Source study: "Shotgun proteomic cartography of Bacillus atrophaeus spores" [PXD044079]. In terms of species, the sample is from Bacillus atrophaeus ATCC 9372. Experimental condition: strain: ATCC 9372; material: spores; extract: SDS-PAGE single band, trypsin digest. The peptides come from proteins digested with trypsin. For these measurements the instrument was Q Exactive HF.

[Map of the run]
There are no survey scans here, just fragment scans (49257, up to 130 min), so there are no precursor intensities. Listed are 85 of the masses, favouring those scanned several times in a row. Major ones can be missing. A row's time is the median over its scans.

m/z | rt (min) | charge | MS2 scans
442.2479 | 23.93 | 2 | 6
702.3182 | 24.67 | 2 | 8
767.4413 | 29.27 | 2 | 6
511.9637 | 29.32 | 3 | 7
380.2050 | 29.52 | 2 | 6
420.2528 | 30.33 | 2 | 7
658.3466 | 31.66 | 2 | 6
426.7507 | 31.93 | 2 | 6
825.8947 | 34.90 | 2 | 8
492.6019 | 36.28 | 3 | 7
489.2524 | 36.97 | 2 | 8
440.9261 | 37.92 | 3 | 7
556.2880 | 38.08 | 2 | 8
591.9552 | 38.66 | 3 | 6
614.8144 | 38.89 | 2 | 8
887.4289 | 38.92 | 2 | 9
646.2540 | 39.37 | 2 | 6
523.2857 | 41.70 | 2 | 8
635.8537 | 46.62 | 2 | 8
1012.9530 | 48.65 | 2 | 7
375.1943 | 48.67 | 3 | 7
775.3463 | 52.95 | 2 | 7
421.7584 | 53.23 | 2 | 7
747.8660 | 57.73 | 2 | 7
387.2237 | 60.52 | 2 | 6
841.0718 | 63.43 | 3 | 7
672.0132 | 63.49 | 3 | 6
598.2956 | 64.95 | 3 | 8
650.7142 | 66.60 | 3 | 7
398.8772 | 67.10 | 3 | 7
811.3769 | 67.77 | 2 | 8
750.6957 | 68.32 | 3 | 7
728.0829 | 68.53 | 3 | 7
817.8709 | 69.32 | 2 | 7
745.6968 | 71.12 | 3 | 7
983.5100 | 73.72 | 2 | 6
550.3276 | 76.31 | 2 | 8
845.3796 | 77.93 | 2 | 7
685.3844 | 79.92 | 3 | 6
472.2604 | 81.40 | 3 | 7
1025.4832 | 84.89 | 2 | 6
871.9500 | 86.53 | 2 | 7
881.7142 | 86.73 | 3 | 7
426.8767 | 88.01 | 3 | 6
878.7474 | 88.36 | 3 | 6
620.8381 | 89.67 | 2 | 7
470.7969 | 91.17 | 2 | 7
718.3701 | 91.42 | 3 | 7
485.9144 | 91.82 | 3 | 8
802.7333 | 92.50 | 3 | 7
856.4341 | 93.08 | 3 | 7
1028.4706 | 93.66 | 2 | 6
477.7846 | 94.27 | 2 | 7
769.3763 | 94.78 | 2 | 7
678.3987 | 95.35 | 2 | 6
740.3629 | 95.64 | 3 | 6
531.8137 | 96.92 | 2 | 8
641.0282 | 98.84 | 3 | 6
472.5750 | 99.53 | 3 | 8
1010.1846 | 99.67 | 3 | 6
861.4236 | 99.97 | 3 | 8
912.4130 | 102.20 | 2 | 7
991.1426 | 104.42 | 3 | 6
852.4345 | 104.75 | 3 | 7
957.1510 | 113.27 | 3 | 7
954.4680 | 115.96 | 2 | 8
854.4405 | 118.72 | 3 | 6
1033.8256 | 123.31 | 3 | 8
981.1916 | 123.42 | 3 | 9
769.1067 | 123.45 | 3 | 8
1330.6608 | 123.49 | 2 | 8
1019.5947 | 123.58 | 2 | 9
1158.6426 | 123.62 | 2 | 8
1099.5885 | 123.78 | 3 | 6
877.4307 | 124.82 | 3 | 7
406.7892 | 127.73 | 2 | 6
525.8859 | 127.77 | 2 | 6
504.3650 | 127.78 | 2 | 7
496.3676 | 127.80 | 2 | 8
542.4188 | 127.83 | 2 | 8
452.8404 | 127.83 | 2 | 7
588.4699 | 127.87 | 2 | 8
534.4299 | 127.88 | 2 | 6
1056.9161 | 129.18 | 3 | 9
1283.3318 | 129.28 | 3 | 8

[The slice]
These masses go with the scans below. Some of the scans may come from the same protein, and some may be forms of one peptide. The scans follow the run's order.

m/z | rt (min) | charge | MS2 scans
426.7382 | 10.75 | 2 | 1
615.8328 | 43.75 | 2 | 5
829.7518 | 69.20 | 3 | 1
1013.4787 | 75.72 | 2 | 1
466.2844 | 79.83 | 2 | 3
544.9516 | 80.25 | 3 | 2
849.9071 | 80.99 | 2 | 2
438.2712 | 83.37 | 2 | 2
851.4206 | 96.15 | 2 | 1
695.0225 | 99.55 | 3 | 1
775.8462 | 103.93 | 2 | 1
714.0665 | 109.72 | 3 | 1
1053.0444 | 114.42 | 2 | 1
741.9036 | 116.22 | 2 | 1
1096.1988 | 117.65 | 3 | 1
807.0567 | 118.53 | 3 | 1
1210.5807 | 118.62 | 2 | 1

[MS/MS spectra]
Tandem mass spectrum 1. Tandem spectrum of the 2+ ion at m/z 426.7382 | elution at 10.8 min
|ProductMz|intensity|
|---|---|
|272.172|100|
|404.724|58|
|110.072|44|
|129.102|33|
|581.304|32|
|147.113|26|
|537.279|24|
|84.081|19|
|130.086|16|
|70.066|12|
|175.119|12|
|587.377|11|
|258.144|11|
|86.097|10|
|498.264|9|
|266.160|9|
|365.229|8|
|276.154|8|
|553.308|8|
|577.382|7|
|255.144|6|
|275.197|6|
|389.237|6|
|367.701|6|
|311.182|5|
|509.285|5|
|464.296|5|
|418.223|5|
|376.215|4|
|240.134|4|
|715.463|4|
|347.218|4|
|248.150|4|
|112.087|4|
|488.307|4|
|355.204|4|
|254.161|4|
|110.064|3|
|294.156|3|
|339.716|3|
Identified fragments: 175.119: y1 +R | 272.172: y2 +P | 498.264: y4 +PE | 376.215: y6++ +PR | 355.204: b3 +TPR | 581.304: b5 +PE | 254.161: y2-H2O | 255.144: y2-NH3 | 367.701: y6-NH3++ | 553.308: a5 | 418.223: p-NH3++ | 70.066: Imm-P | 112.087: Imm-R-NH3
What it could be:
  TPRPEPR (98%)
Likely also present: HKVVIEK (2+), giving 147.113: y1 | 266.160: b2 | 276.154: y2 | 365.229: b3 | 389.237: y3 | 464.296: b4 | 488.307: y4 | 577.382: b5 | 587.377: y5

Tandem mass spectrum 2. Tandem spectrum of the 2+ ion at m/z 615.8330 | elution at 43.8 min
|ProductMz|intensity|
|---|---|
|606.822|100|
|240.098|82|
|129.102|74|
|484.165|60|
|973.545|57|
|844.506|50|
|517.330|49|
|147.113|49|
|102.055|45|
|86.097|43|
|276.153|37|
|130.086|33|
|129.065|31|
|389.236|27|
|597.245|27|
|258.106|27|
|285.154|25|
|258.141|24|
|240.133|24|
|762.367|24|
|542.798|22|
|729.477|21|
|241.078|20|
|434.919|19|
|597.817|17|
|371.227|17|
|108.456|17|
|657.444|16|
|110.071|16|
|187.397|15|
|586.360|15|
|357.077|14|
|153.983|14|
Identified fragments: 147.113: y1 +K | 276.153: y2 +E | 389.236: y3 +I | 517.330: y4 +K | 729.477: y6 +IV | 844.506: y7 +D | 973.545: y8 +E | 258.106: b2 +EQ | 129.102: y1-H2O | 130.086: y1-NH3 | 258.141: y2-H2O | 371.227: y3-H2O | 542.798: y9-NH3++ | 240.098: b2-H2O | 241.078: b2-NH3 | 484.165: b4-H2O | 597.245: b5-H2O | 102.055: a1 | 606.822: p-H2O++ | 86.097: Imm-L/I
What it could be:
  EQEDIVKIEK (99%)

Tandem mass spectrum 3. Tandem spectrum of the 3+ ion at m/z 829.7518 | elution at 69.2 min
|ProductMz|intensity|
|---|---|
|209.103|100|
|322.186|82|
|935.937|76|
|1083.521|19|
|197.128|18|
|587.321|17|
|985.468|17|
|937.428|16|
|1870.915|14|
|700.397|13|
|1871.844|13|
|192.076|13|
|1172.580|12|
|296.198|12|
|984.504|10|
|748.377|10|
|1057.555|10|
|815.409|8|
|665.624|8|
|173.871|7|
Identified fragments: 748.377: y7 | 984.504: y9 +VH | 935.937: y18++ | 985.468: y19++ +V | 1083.521: y21++ +PV | 209.103: b2 +AH | 322.186: b3 +I | 587.321: b12++ | 197.128: internal PV | 296.198: internal PVV
What it could be:
  AHIPVVPGVSESQSDVHSAC[Carbamidomethyl]LAAR (90%)

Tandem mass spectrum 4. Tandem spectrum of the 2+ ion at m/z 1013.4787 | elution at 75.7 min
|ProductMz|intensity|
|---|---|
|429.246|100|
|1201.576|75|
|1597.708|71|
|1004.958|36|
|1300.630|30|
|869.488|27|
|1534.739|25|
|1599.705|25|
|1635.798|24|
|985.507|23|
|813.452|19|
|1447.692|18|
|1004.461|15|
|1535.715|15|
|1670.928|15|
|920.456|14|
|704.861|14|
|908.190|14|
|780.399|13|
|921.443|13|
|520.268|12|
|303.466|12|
Identified fragments: 429.246: y4 | 813.452: y7 +RVE | 985.507: y9 +GD | 1201.576: y11 +SE | 1300.630: y12 +V | 1447.692: y13 +F | 1534.739: y14 +S | 1635.798: y15 +T | 920.456: y17++ +GF | 1597.708: b15 | 1004.461: p-H2O++ | 1004.958: p-NH3++
What it could be:
  GEGFTSFVSEGDRVEPGQK (99%)

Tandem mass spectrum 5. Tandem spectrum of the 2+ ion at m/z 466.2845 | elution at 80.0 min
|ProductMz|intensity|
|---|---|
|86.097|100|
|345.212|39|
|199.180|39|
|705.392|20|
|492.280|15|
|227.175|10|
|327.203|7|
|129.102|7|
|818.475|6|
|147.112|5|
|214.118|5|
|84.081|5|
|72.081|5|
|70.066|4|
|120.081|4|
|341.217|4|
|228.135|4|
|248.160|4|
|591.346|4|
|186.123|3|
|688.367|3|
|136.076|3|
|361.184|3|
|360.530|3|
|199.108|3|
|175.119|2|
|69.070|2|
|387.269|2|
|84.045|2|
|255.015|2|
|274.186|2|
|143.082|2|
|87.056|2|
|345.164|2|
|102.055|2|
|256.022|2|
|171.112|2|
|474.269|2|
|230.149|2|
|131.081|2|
Identified fragments: 147.112: y1 +K | 248.160: y2 +T | 345.212: y3 +P | 492.280: y4 +F | 591.346: y5 +V | 705.392: y6 +N | 818.475: y7 +L | 227.175: b2 +IL | 341.217: b3 +N | 129.102: y1-H2O | 230.149: y2-H2O | 327.203: y3-H2O | 474.269: y4-H2O | 688.367: y6-NH3 | 199.180: a2 | 171.112: internal PT-CO | 186.123: internal NV-CO | 199.108: internal PT | 214.118: internal NV | 228.135: internal LN | 361.184: internal NVF | 70.066: Imm-P | 72.081: Imm-V | 84.081: Imm-K-NH3 | 86.097: Imm-L/I | 87.056: Imm-N | 120.081: Imm-F
What it could be:
  ILNVFPTK (99%)

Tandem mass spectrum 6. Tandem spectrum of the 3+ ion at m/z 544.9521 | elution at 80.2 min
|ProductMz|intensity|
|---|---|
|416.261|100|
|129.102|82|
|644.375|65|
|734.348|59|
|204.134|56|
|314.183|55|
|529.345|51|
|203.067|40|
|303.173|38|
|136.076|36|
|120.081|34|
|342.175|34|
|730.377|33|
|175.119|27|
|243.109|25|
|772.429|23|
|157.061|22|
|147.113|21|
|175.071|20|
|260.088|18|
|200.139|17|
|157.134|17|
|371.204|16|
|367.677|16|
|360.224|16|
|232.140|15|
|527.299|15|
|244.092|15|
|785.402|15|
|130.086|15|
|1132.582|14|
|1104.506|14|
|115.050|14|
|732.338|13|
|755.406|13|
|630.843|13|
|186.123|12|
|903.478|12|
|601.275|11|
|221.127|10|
Identified fragments: 175.119: y1 +R | 232.140: y2 +G | 303.173: y3 +A | 416.261: y4 +I | 529.345: y5 +I | 644.375: y6 +D | 772.429: y7 +Q | 903.478: y8 +M | 1132.582: y10 +TQ | 630.843: y11++ +K | 203.067: b2 +SD | 260.088: b3 +G | 730.377: b7 | 1104.506: b10 +MQD | 314.183: y6-NH3++ | 755.406: y7-NH3 | 175.071: a2 | 244.092: internal QD
What it could be:
  SDGLKTQMQDIIAGR (99%)

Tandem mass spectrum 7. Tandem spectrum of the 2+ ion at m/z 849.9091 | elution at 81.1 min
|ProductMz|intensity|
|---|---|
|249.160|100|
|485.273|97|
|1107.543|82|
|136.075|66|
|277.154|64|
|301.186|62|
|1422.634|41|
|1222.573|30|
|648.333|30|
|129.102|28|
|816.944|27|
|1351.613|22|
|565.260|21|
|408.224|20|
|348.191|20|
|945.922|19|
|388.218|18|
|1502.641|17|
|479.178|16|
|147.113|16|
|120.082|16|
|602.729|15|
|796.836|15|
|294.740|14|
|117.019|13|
Identified fragments: 147.113: y1 +K | 301.186: y3 +PG | 388.218: y4 +S | 485.273: y5 +P | 648.333: y6 +Y | 1107.543: y10 | 1222.573: y11 +D | 1351.613: y12 +E | 277.154: b2 +IY | 348.191: b3 +A | 129.102: y1-H2O | 249.160: a2 | 479.178: internal YAED | 120.082: Imm-F | 136.075: Imm-Y
What it could be:
  IYAEDPNTFYPSPGK (90%)

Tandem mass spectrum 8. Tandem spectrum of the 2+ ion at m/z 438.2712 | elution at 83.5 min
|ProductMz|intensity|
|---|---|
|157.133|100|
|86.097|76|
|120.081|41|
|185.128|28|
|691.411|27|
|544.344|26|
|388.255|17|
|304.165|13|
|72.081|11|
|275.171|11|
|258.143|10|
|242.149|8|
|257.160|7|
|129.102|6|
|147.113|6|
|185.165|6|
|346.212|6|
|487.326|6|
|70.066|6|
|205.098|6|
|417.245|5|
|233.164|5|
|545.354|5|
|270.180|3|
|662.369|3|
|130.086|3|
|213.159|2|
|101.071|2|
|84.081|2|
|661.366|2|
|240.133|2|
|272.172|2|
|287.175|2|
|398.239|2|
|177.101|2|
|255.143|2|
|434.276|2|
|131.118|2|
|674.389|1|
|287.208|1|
Identified fragments: 147.113: y1 +K | 275.171: y2 +Q | 388.255: y3 +L | 487.326: y4 +V | 544.344: y5 +G | 691.411: y6 +F | 346.212: y6++ | 185.128: b2 +AL | 129.102: y1-H2O | 130.086: y1-NH3 | 257.160: y2-H2O | 258.143: y2-NH3 | 674.389: y6-NH3 | 157.133: a2 | 177.101: internal FG-CO | 185.165: internal VL-CO | 205.098: internal FG | 213.159: internal VL | 242.149: internal LQ | 270.180: internal GVL | 304.165: internal FGV | 398.239: internal GVLQ | 72.081: Imm-V | 84.081: Imm-K-NH3 | 86.097: Imm-L/I | 101.071: Imm-Q | 120.081: Imm-F
What it could be:
  ALFGVLQK (99%)

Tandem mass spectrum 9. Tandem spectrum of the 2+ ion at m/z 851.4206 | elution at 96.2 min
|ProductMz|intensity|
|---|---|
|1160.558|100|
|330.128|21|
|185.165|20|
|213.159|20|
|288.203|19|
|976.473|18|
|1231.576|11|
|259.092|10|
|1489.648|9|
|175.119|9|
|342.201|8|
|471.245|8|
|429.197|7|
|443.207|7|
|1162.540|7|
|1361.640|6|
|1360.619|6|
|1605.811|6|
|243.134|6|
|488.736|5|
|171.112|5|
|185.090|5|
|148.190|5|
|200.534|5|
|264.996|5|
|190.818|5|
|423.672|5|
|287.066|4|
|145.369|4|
Identified fragments: 175.119: y1 +R | 288.203: y2 +L | 976.473: y8 | 488.736: y8++ | 1160.558: y10 +PS | 213.159: b2 +VI | 342.201: b3 +E | 471.245: b4 +E | 185.165: a2 | 185.090: internal PS | 243.134: internal IE | 259.092: internal EE | 330.128: internal EEA
What it could be:
  VIEEAPSPFVDDDLR (99%)

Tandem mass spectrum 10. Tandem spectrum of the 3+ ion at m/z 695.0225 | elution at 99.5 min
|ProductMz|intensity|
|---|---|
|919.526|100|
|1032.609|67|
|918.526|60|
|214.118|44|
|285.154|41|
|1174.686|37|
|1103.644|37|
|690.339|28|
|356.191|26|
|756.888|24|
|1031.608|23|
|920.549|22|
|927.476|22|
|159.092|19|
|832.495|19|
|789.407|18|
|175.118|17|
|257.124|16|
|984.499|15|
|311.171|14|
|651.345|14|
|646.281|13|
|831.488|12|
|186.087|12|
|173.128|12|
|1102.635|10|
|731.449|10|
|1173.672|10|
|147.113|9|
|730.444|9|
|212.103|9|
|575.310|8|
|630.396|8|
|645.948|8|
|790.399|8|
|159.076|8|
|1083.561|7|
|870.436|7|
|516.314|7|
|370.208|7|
Identified fragments: 147.113: y1 +K | 984.499: y8 | 1083.561: y9 +V | 756.888: y13++ | 927.476: y18++ | 159.076: b2 +AS | 212.103: b3-H2O
What it could be:
  ASAGGGGIGMQLVHSEEELIK (90%)
Likely also present: VNAAISTTLLLDR (2+), giving 175.118: y1 | 214.118: b2 | 285.154: b3 | 356.191: b4 | 516.314: y4 | 730.444: y6 | 831.488: y7 | 918.526: y8 | 1031.608: y9

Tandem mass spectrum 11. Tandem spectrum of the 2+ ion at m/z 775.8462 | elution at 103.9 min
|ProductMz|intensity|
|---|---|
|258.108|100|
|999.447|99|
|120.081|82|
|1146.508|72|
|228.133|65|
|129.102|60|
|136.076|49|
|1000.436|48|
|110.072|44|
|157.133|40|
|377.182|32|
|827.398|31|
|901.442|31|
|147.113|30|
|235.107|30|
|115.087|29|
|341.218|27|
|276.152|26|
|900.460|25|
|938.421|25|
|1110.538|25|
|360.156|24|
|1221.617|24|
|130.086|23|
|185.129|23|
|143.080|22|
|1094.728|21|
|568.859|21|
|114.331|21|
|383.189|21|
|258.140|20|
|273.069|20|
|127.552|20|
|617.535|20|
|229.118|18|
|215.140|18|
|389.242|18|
Identified fragments: 147.113: y1 +K | 276.152: y2 +E | 389.242: y3 +I | 827.398: y7 | 999.447: y9 +GD | 1146.508: y10 +F | 143.080: b2 +AA | 258.108: b3 +D | 129.102: y1-H2O | 130.086: y1-NH3 | 258.140: y2-H2O | 115.087: a2 | 120.081: Imm-F | 136.076: Imm-Y
What it could be:
  AADFFGDGSMYIEK (99%)

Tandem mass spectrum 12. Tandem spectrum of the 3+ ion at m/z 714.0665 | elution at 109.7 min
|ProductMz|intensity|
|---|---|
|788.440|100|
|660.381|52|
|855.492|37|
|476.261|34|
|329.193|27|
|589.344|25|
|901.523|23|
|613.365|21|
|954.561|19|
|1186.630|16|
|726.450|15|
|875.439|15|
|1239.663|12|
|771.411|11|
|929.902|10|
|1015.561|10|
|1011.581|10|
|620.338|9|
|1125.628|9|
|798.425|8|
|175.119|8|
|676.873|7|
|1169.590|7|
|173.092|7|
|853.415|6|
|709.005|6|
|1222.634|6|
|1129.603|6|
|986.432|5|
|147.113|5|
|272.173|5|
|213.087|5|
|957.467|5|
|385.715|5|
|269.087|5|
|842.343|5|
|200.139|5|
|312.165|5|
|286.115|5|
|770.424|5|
Identified fragments: 175.119: y1 +R | 272.173: y2 +P | 329.193: y3 +G | 476.261: y4 +F | 589.344: y5 +I | 660.381: y6 +A | 788.440: y7 +Q | 901.523: y8 +I | 1015.561: y9 +N | 1129.603: y10 +N | 1186.630: y11 +G | 613.365: b7 | 726.450: b8 +L | 855.492: b9 +E | 954.561: b10 +V | 1011.581: b11 +G | 1125.628: b12 +N | 1239.663: b13 +N | 620.338: b13++ | 676.873: b14++ +I | 312.165: y3-NH3 | 771.411: y7-NH3 | 1222.634: b13-NH3 | 286.115: internal GNN
What it could be:
  KLGASGVLEVGNNIQAIFGPR (99%)

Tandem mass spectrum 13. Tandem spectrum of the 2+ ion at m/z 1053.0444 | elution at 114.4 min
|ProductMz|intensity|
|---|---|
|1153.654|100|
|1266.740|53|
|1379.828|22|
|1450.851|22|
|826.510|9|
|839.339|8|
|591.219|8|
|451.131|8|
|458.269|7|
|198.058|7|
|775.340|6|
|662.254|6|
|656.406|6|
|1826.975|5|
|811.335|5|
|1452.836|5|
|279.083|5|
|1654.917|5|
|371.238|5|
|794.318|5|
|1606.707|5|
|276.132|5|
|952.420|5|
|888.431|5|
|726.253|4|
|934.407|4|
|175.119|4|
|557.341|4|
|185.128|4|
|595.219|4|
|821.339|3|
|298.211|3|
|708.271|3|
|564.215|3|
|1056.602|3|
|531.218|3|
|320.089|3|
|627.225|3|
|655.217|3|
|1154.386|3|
Identified fragments: 175.119: y1 +R | 371.238: y3 +PV | 458.269: y4 +S | 557.341: y5 +V | 656.406: y6 +V | 826.510: y8 +GI | 1056.602: y10 +TE | 1153.654: y11 +P | 1266.740: y12 +L | 1379.828: y13 +I | 1450.851: y14 +A | 1826.975: y18 | 279.083: b2 +MM[Oxidation] | 451.131: b4 +GD | 655.217: b6 +GF | 726.253: b7 +A | 839.339: b8 +I | 952.420: b9 +L | 591.219: b6-CH4SO | 662.254: b7-CH4SO | 775.340: b8-CH4SO | 821.339: b8-H2O | 888.431: b9-CH4SO | 934.407: b9-H2O | 627.225: a6 | 185.128: internal AI | 276.132: internal GFA | 298.211: internal AIL | 320.089: internal M[Oxidation]GD
What it could be:
  MM[Oxidation]GDGFAILPTEGIVVSPVR (55%)
  M[Oxidation]MGDGFAILPTEGIVVSPVR (45%)
The peaks do not settle the modification site.

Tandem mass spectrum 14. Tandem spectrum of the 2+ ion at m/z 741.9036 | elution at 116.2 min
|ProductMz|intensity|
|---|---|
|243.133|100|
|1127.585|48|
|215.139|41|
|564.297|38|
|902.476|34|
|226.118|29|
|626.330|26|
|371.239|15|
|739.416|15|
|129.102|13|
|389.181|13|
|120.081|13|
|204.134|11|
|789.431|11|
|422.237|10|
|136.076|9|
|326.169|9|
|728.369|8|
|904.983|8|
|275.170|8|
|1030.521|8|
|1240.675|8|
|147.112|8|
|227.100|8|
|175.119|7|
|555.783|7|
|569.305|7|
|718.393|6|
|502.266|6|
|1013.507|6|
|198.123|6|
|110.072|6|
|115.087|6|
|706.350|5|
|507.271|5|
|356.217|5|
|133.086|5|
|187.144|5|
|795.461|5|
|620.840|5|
Identified fragments: 147.112: y1 +K | 204.134: y2 +G | 275.170: y3 +A | 422.237: y4 +F | 569.305: y5 +F | 626.330: y6 +G | 739.416: y7 +L | 902.476: y8 +Y | 1030.521: y9 +Q | 1127.585: y10 +P | 564.297: y10++ | 1240.675: y11 +L | 620.840: y11++ | 243.133: b2 +IE | 356.217: b3 +L | 129.102: y1-H2O | 1013.507: y9-NH3 | 555.783: y10-NH3++ | 215.139: a2 | 198.123: internal PQ-CO | 226.118: internal PQ | 389.181: internal PQY | 502.266: internal LPQY | 706.350: internal PQYLGF | 120.081: Imm-F | 136.076: Imm-Y
What it could be:
  IELPQYLGFFAGK (99%)

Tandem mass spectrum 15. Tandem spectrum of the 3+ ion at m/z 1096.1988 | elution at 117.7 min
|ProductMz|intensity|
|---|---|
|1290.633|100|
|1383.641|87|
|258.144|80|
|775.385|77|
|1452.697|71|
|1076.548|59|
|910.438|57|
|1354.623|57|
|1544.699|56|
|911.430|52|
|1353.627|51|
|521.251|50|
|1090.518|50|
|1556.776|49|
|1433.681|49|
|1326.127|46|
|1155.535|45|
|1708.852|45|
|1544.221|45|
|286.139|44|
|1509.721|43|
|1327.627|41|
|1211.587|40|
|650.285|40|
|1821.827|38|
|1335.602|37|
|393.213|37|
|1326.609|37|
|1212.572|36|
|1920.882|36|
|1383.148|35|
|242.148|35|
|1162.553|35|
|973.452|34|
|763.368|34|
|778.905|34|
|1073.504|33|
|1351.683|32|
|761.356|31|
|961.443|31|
Identified fragments: 521.251: y4 | 650.285: y5 +E | 763.368: y6 +L | 910.438: y7 +F | 1073.504: y8 +Y | 1090.518: y17++ | 1211.587: y19++ +IE | 1290.633: y21++ +GT | 1326.127: y22++ +A | 1383.148: y23++ +N | 1433.681: y24++ +T | 258.144: b3 +SIG | 1383.641: b24++ | 961.443: b10-NH3
What it could be:
  SIGYTNAGTIEFLVDQDKNFYFLEMNTR (90%)

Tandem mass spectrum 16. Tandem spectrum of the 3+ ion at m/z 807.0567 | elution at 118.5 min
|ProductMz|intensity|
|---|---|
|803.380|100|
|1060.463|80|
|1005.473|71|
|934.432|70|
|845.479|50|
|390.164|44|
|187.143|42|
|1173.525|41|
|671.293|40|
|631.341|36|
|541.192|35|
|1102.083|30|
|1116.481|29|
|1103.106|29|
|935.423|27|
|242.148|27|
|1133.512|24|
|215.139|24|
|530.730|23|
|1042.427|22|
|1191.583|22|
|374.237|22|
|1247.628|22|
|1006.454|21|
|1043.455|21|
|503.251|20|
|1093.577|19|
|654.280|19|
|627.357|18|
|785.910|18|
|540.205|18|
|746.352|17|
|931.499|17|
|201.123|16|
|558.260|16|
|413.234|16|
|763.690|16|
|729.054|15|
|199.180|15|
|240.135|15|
Identified fragments: 374.237: y3 +NIK | 631.341: y5 +QE | 746.352: y6 +D | 803.380: y7 +G | 934.432: y8 +M | 1005.473: y9 +A | 1133.512: y10 +Q | 671.293: b7 | 1060.463: b10 +PYE | 1173.525: b11 +I | 1116.481: y10-NH3 | 558.260: y10-H2O++ | 540.205: b6-H2O | 541.192: b6-NH3 | 654.280: b7-NH3 | 1042.427: b10-H2O | 242.148: internal LQ | 390.164: internal PYE
What it could be:
  QGEAGDLPYEILQAMGDQENIK (90%)

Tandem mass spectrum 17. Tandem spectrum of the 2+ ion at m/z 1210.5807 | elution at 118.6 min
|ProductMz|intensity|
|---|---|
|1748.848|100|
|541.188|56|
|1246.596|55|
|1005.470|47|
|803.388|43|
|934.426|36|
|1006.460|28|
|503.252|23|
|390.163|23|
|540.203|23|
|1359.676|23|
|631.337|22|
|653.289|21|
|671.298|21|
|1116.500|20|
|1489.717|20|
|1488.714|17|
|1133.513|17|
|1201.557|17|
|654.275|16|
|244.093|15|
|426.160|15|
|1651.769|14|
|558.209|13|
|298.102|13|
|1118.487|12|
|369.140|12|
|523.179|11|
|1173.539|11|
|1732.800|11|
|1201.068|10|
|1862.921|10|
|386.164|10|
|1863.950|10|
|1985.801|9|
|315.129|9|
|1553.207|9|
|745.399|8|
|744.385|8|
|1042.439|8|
Identified fragments: 631.337: y5 | 803.388: y7 +GD | 934.426: y8 +M | 1005.470: y9 +A | 1133.513: y10 +Q | 1246.596: y11 +L | 1359.676: y12 +I | 1488.714: y13 +E | 1651.769: y14 +Y | 1748.848: y15 +P | 315.129: b3 +QGE | 386.164: b4 +A | 558.209: b6 +GD | 671.298: b7 +L | 1173.539: b11 | 1116.500: y10-NH3 | 298.102: b3-NH3 | 369.140: b4-NH3 | 426.160: b5-NH3 | 540.203: b6-H2O | 541.188: b6-NH3 | 653.289: b7-H2O | 654.275: b7-NH3 | 1042.439: b10-H2O | 1201.068: p-H2O++ | 1201.557: p-NH3++ | 244.093: internal DQ | 390.163: internal PYE | 744.385: internal PYEILQ | 1489.717: y13 isotope
What it could be:
  QGEAGDLPYEILQAMGDQENIK picked at isotope +1 (99%)

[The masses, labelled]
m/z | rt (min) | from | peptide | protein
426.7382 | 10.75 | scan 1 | TPRPEPR | PTS system glucose-specific transporter subunit IICBA (A0ABM5LVL4)
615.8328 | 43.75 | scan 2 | EQEDIVKIEK | PTS system glucose-specific transporter subunit IICBA (A0ABM5LVL4)
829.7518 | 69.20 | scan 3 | AHIPVVPGVSESQSDVHSAC[Carbamidomethyl]LAAR | biotin carboxylase (A0ABM5LXE7)
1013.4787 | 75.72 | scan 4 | GEGFTSFVSEGDRVEPGQK | PTS system glucose-specific transporter subunit IICBA (A0ABM5LVL4)
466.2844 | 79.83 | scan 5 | ILNVFPTK | PTS system glucose-specific transporter subunit IICBA (A0ABM5LVL4)
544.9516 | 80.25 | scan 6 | SDGLKTQMQDIIAGR | PTS system glucose-specific transporter subunit IICBA (A0ABM5LVL4)
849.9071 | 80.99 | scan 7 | IYAEDPNTFYPSPGK | biotin carboxylase (A0ABM5LXE7)
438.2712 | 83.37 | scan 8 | ALFGVLQK | PTS system glucose-specific transporter subunit IICBA (A0ABM5LVL4)
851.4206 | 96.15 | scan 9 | VIEEAPSPFVDDDLR | biotin carboxylase (A0ABM5LXE7)
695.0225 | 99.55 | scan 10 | ASAGGGGIGMQLVHSEEELIK | biotin carboxylase (A0ABM5LXE7)
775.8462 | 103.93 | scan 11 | AADFFGDGSMYIEK | biotin carboxylase (A0ABM5LXE7)
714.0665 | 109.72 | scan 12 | KLGASGVLEVGNNIQAIFGPR | PTS system glucose-specific transporter subunit IICBA (A0ABM5LVL4)
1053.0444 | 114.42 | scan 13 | MM[Oxidation]GDGFAILPTEGIVVSPVR (site uncertain) | PTS system glucose-specific transporter subunit IICBA (A0ABM5LVL4)
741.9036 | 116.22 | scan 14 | IELPQYLGFFAGK | PTS system glucose-specific transporter subunit IICBA (A0ABM5LVL4)
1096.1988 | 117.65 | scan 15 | SIGYTNAGTIEFLVDQDKNFYFLEMNTR | biotin carboxylase (A0ABM5LXE7)
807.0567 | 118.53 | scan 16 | QGEAGDLPYEILQAMGDQENIK | PTS system glucose-specific transporter subunit IICBA (A0ABM5LVL4)
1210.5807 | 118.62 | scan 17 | QGEAGDLPYEILQAMGDQENIK picked at isotope +1 | PTS system glucose-specific transporter subunit IICBA (A0ABM5LVL4)

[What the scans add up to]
- Scans 1, 2, 4, 5, 6, 8, 12, 13, 14, 16 and 17: 10 peptides of PTS system glucose-specific transporter subunit IICBA (BATR1942_04710, A0ABM5LVL4). These scans cover residues 4-11, 166-178, 435-456, 482-524, 575-594, 597-604, 630-648 and 690-699 of its 699 residues.
- Scans 3, 7, 9, 10, 11 and 15: 6 peptides of biotin carboxylase (BATR1942_07175, A0ABM5LXE7). These scans cover residues 127-150, 160-180, 189-202, 239-253, 266-293 and 340-354 of its 443 residues.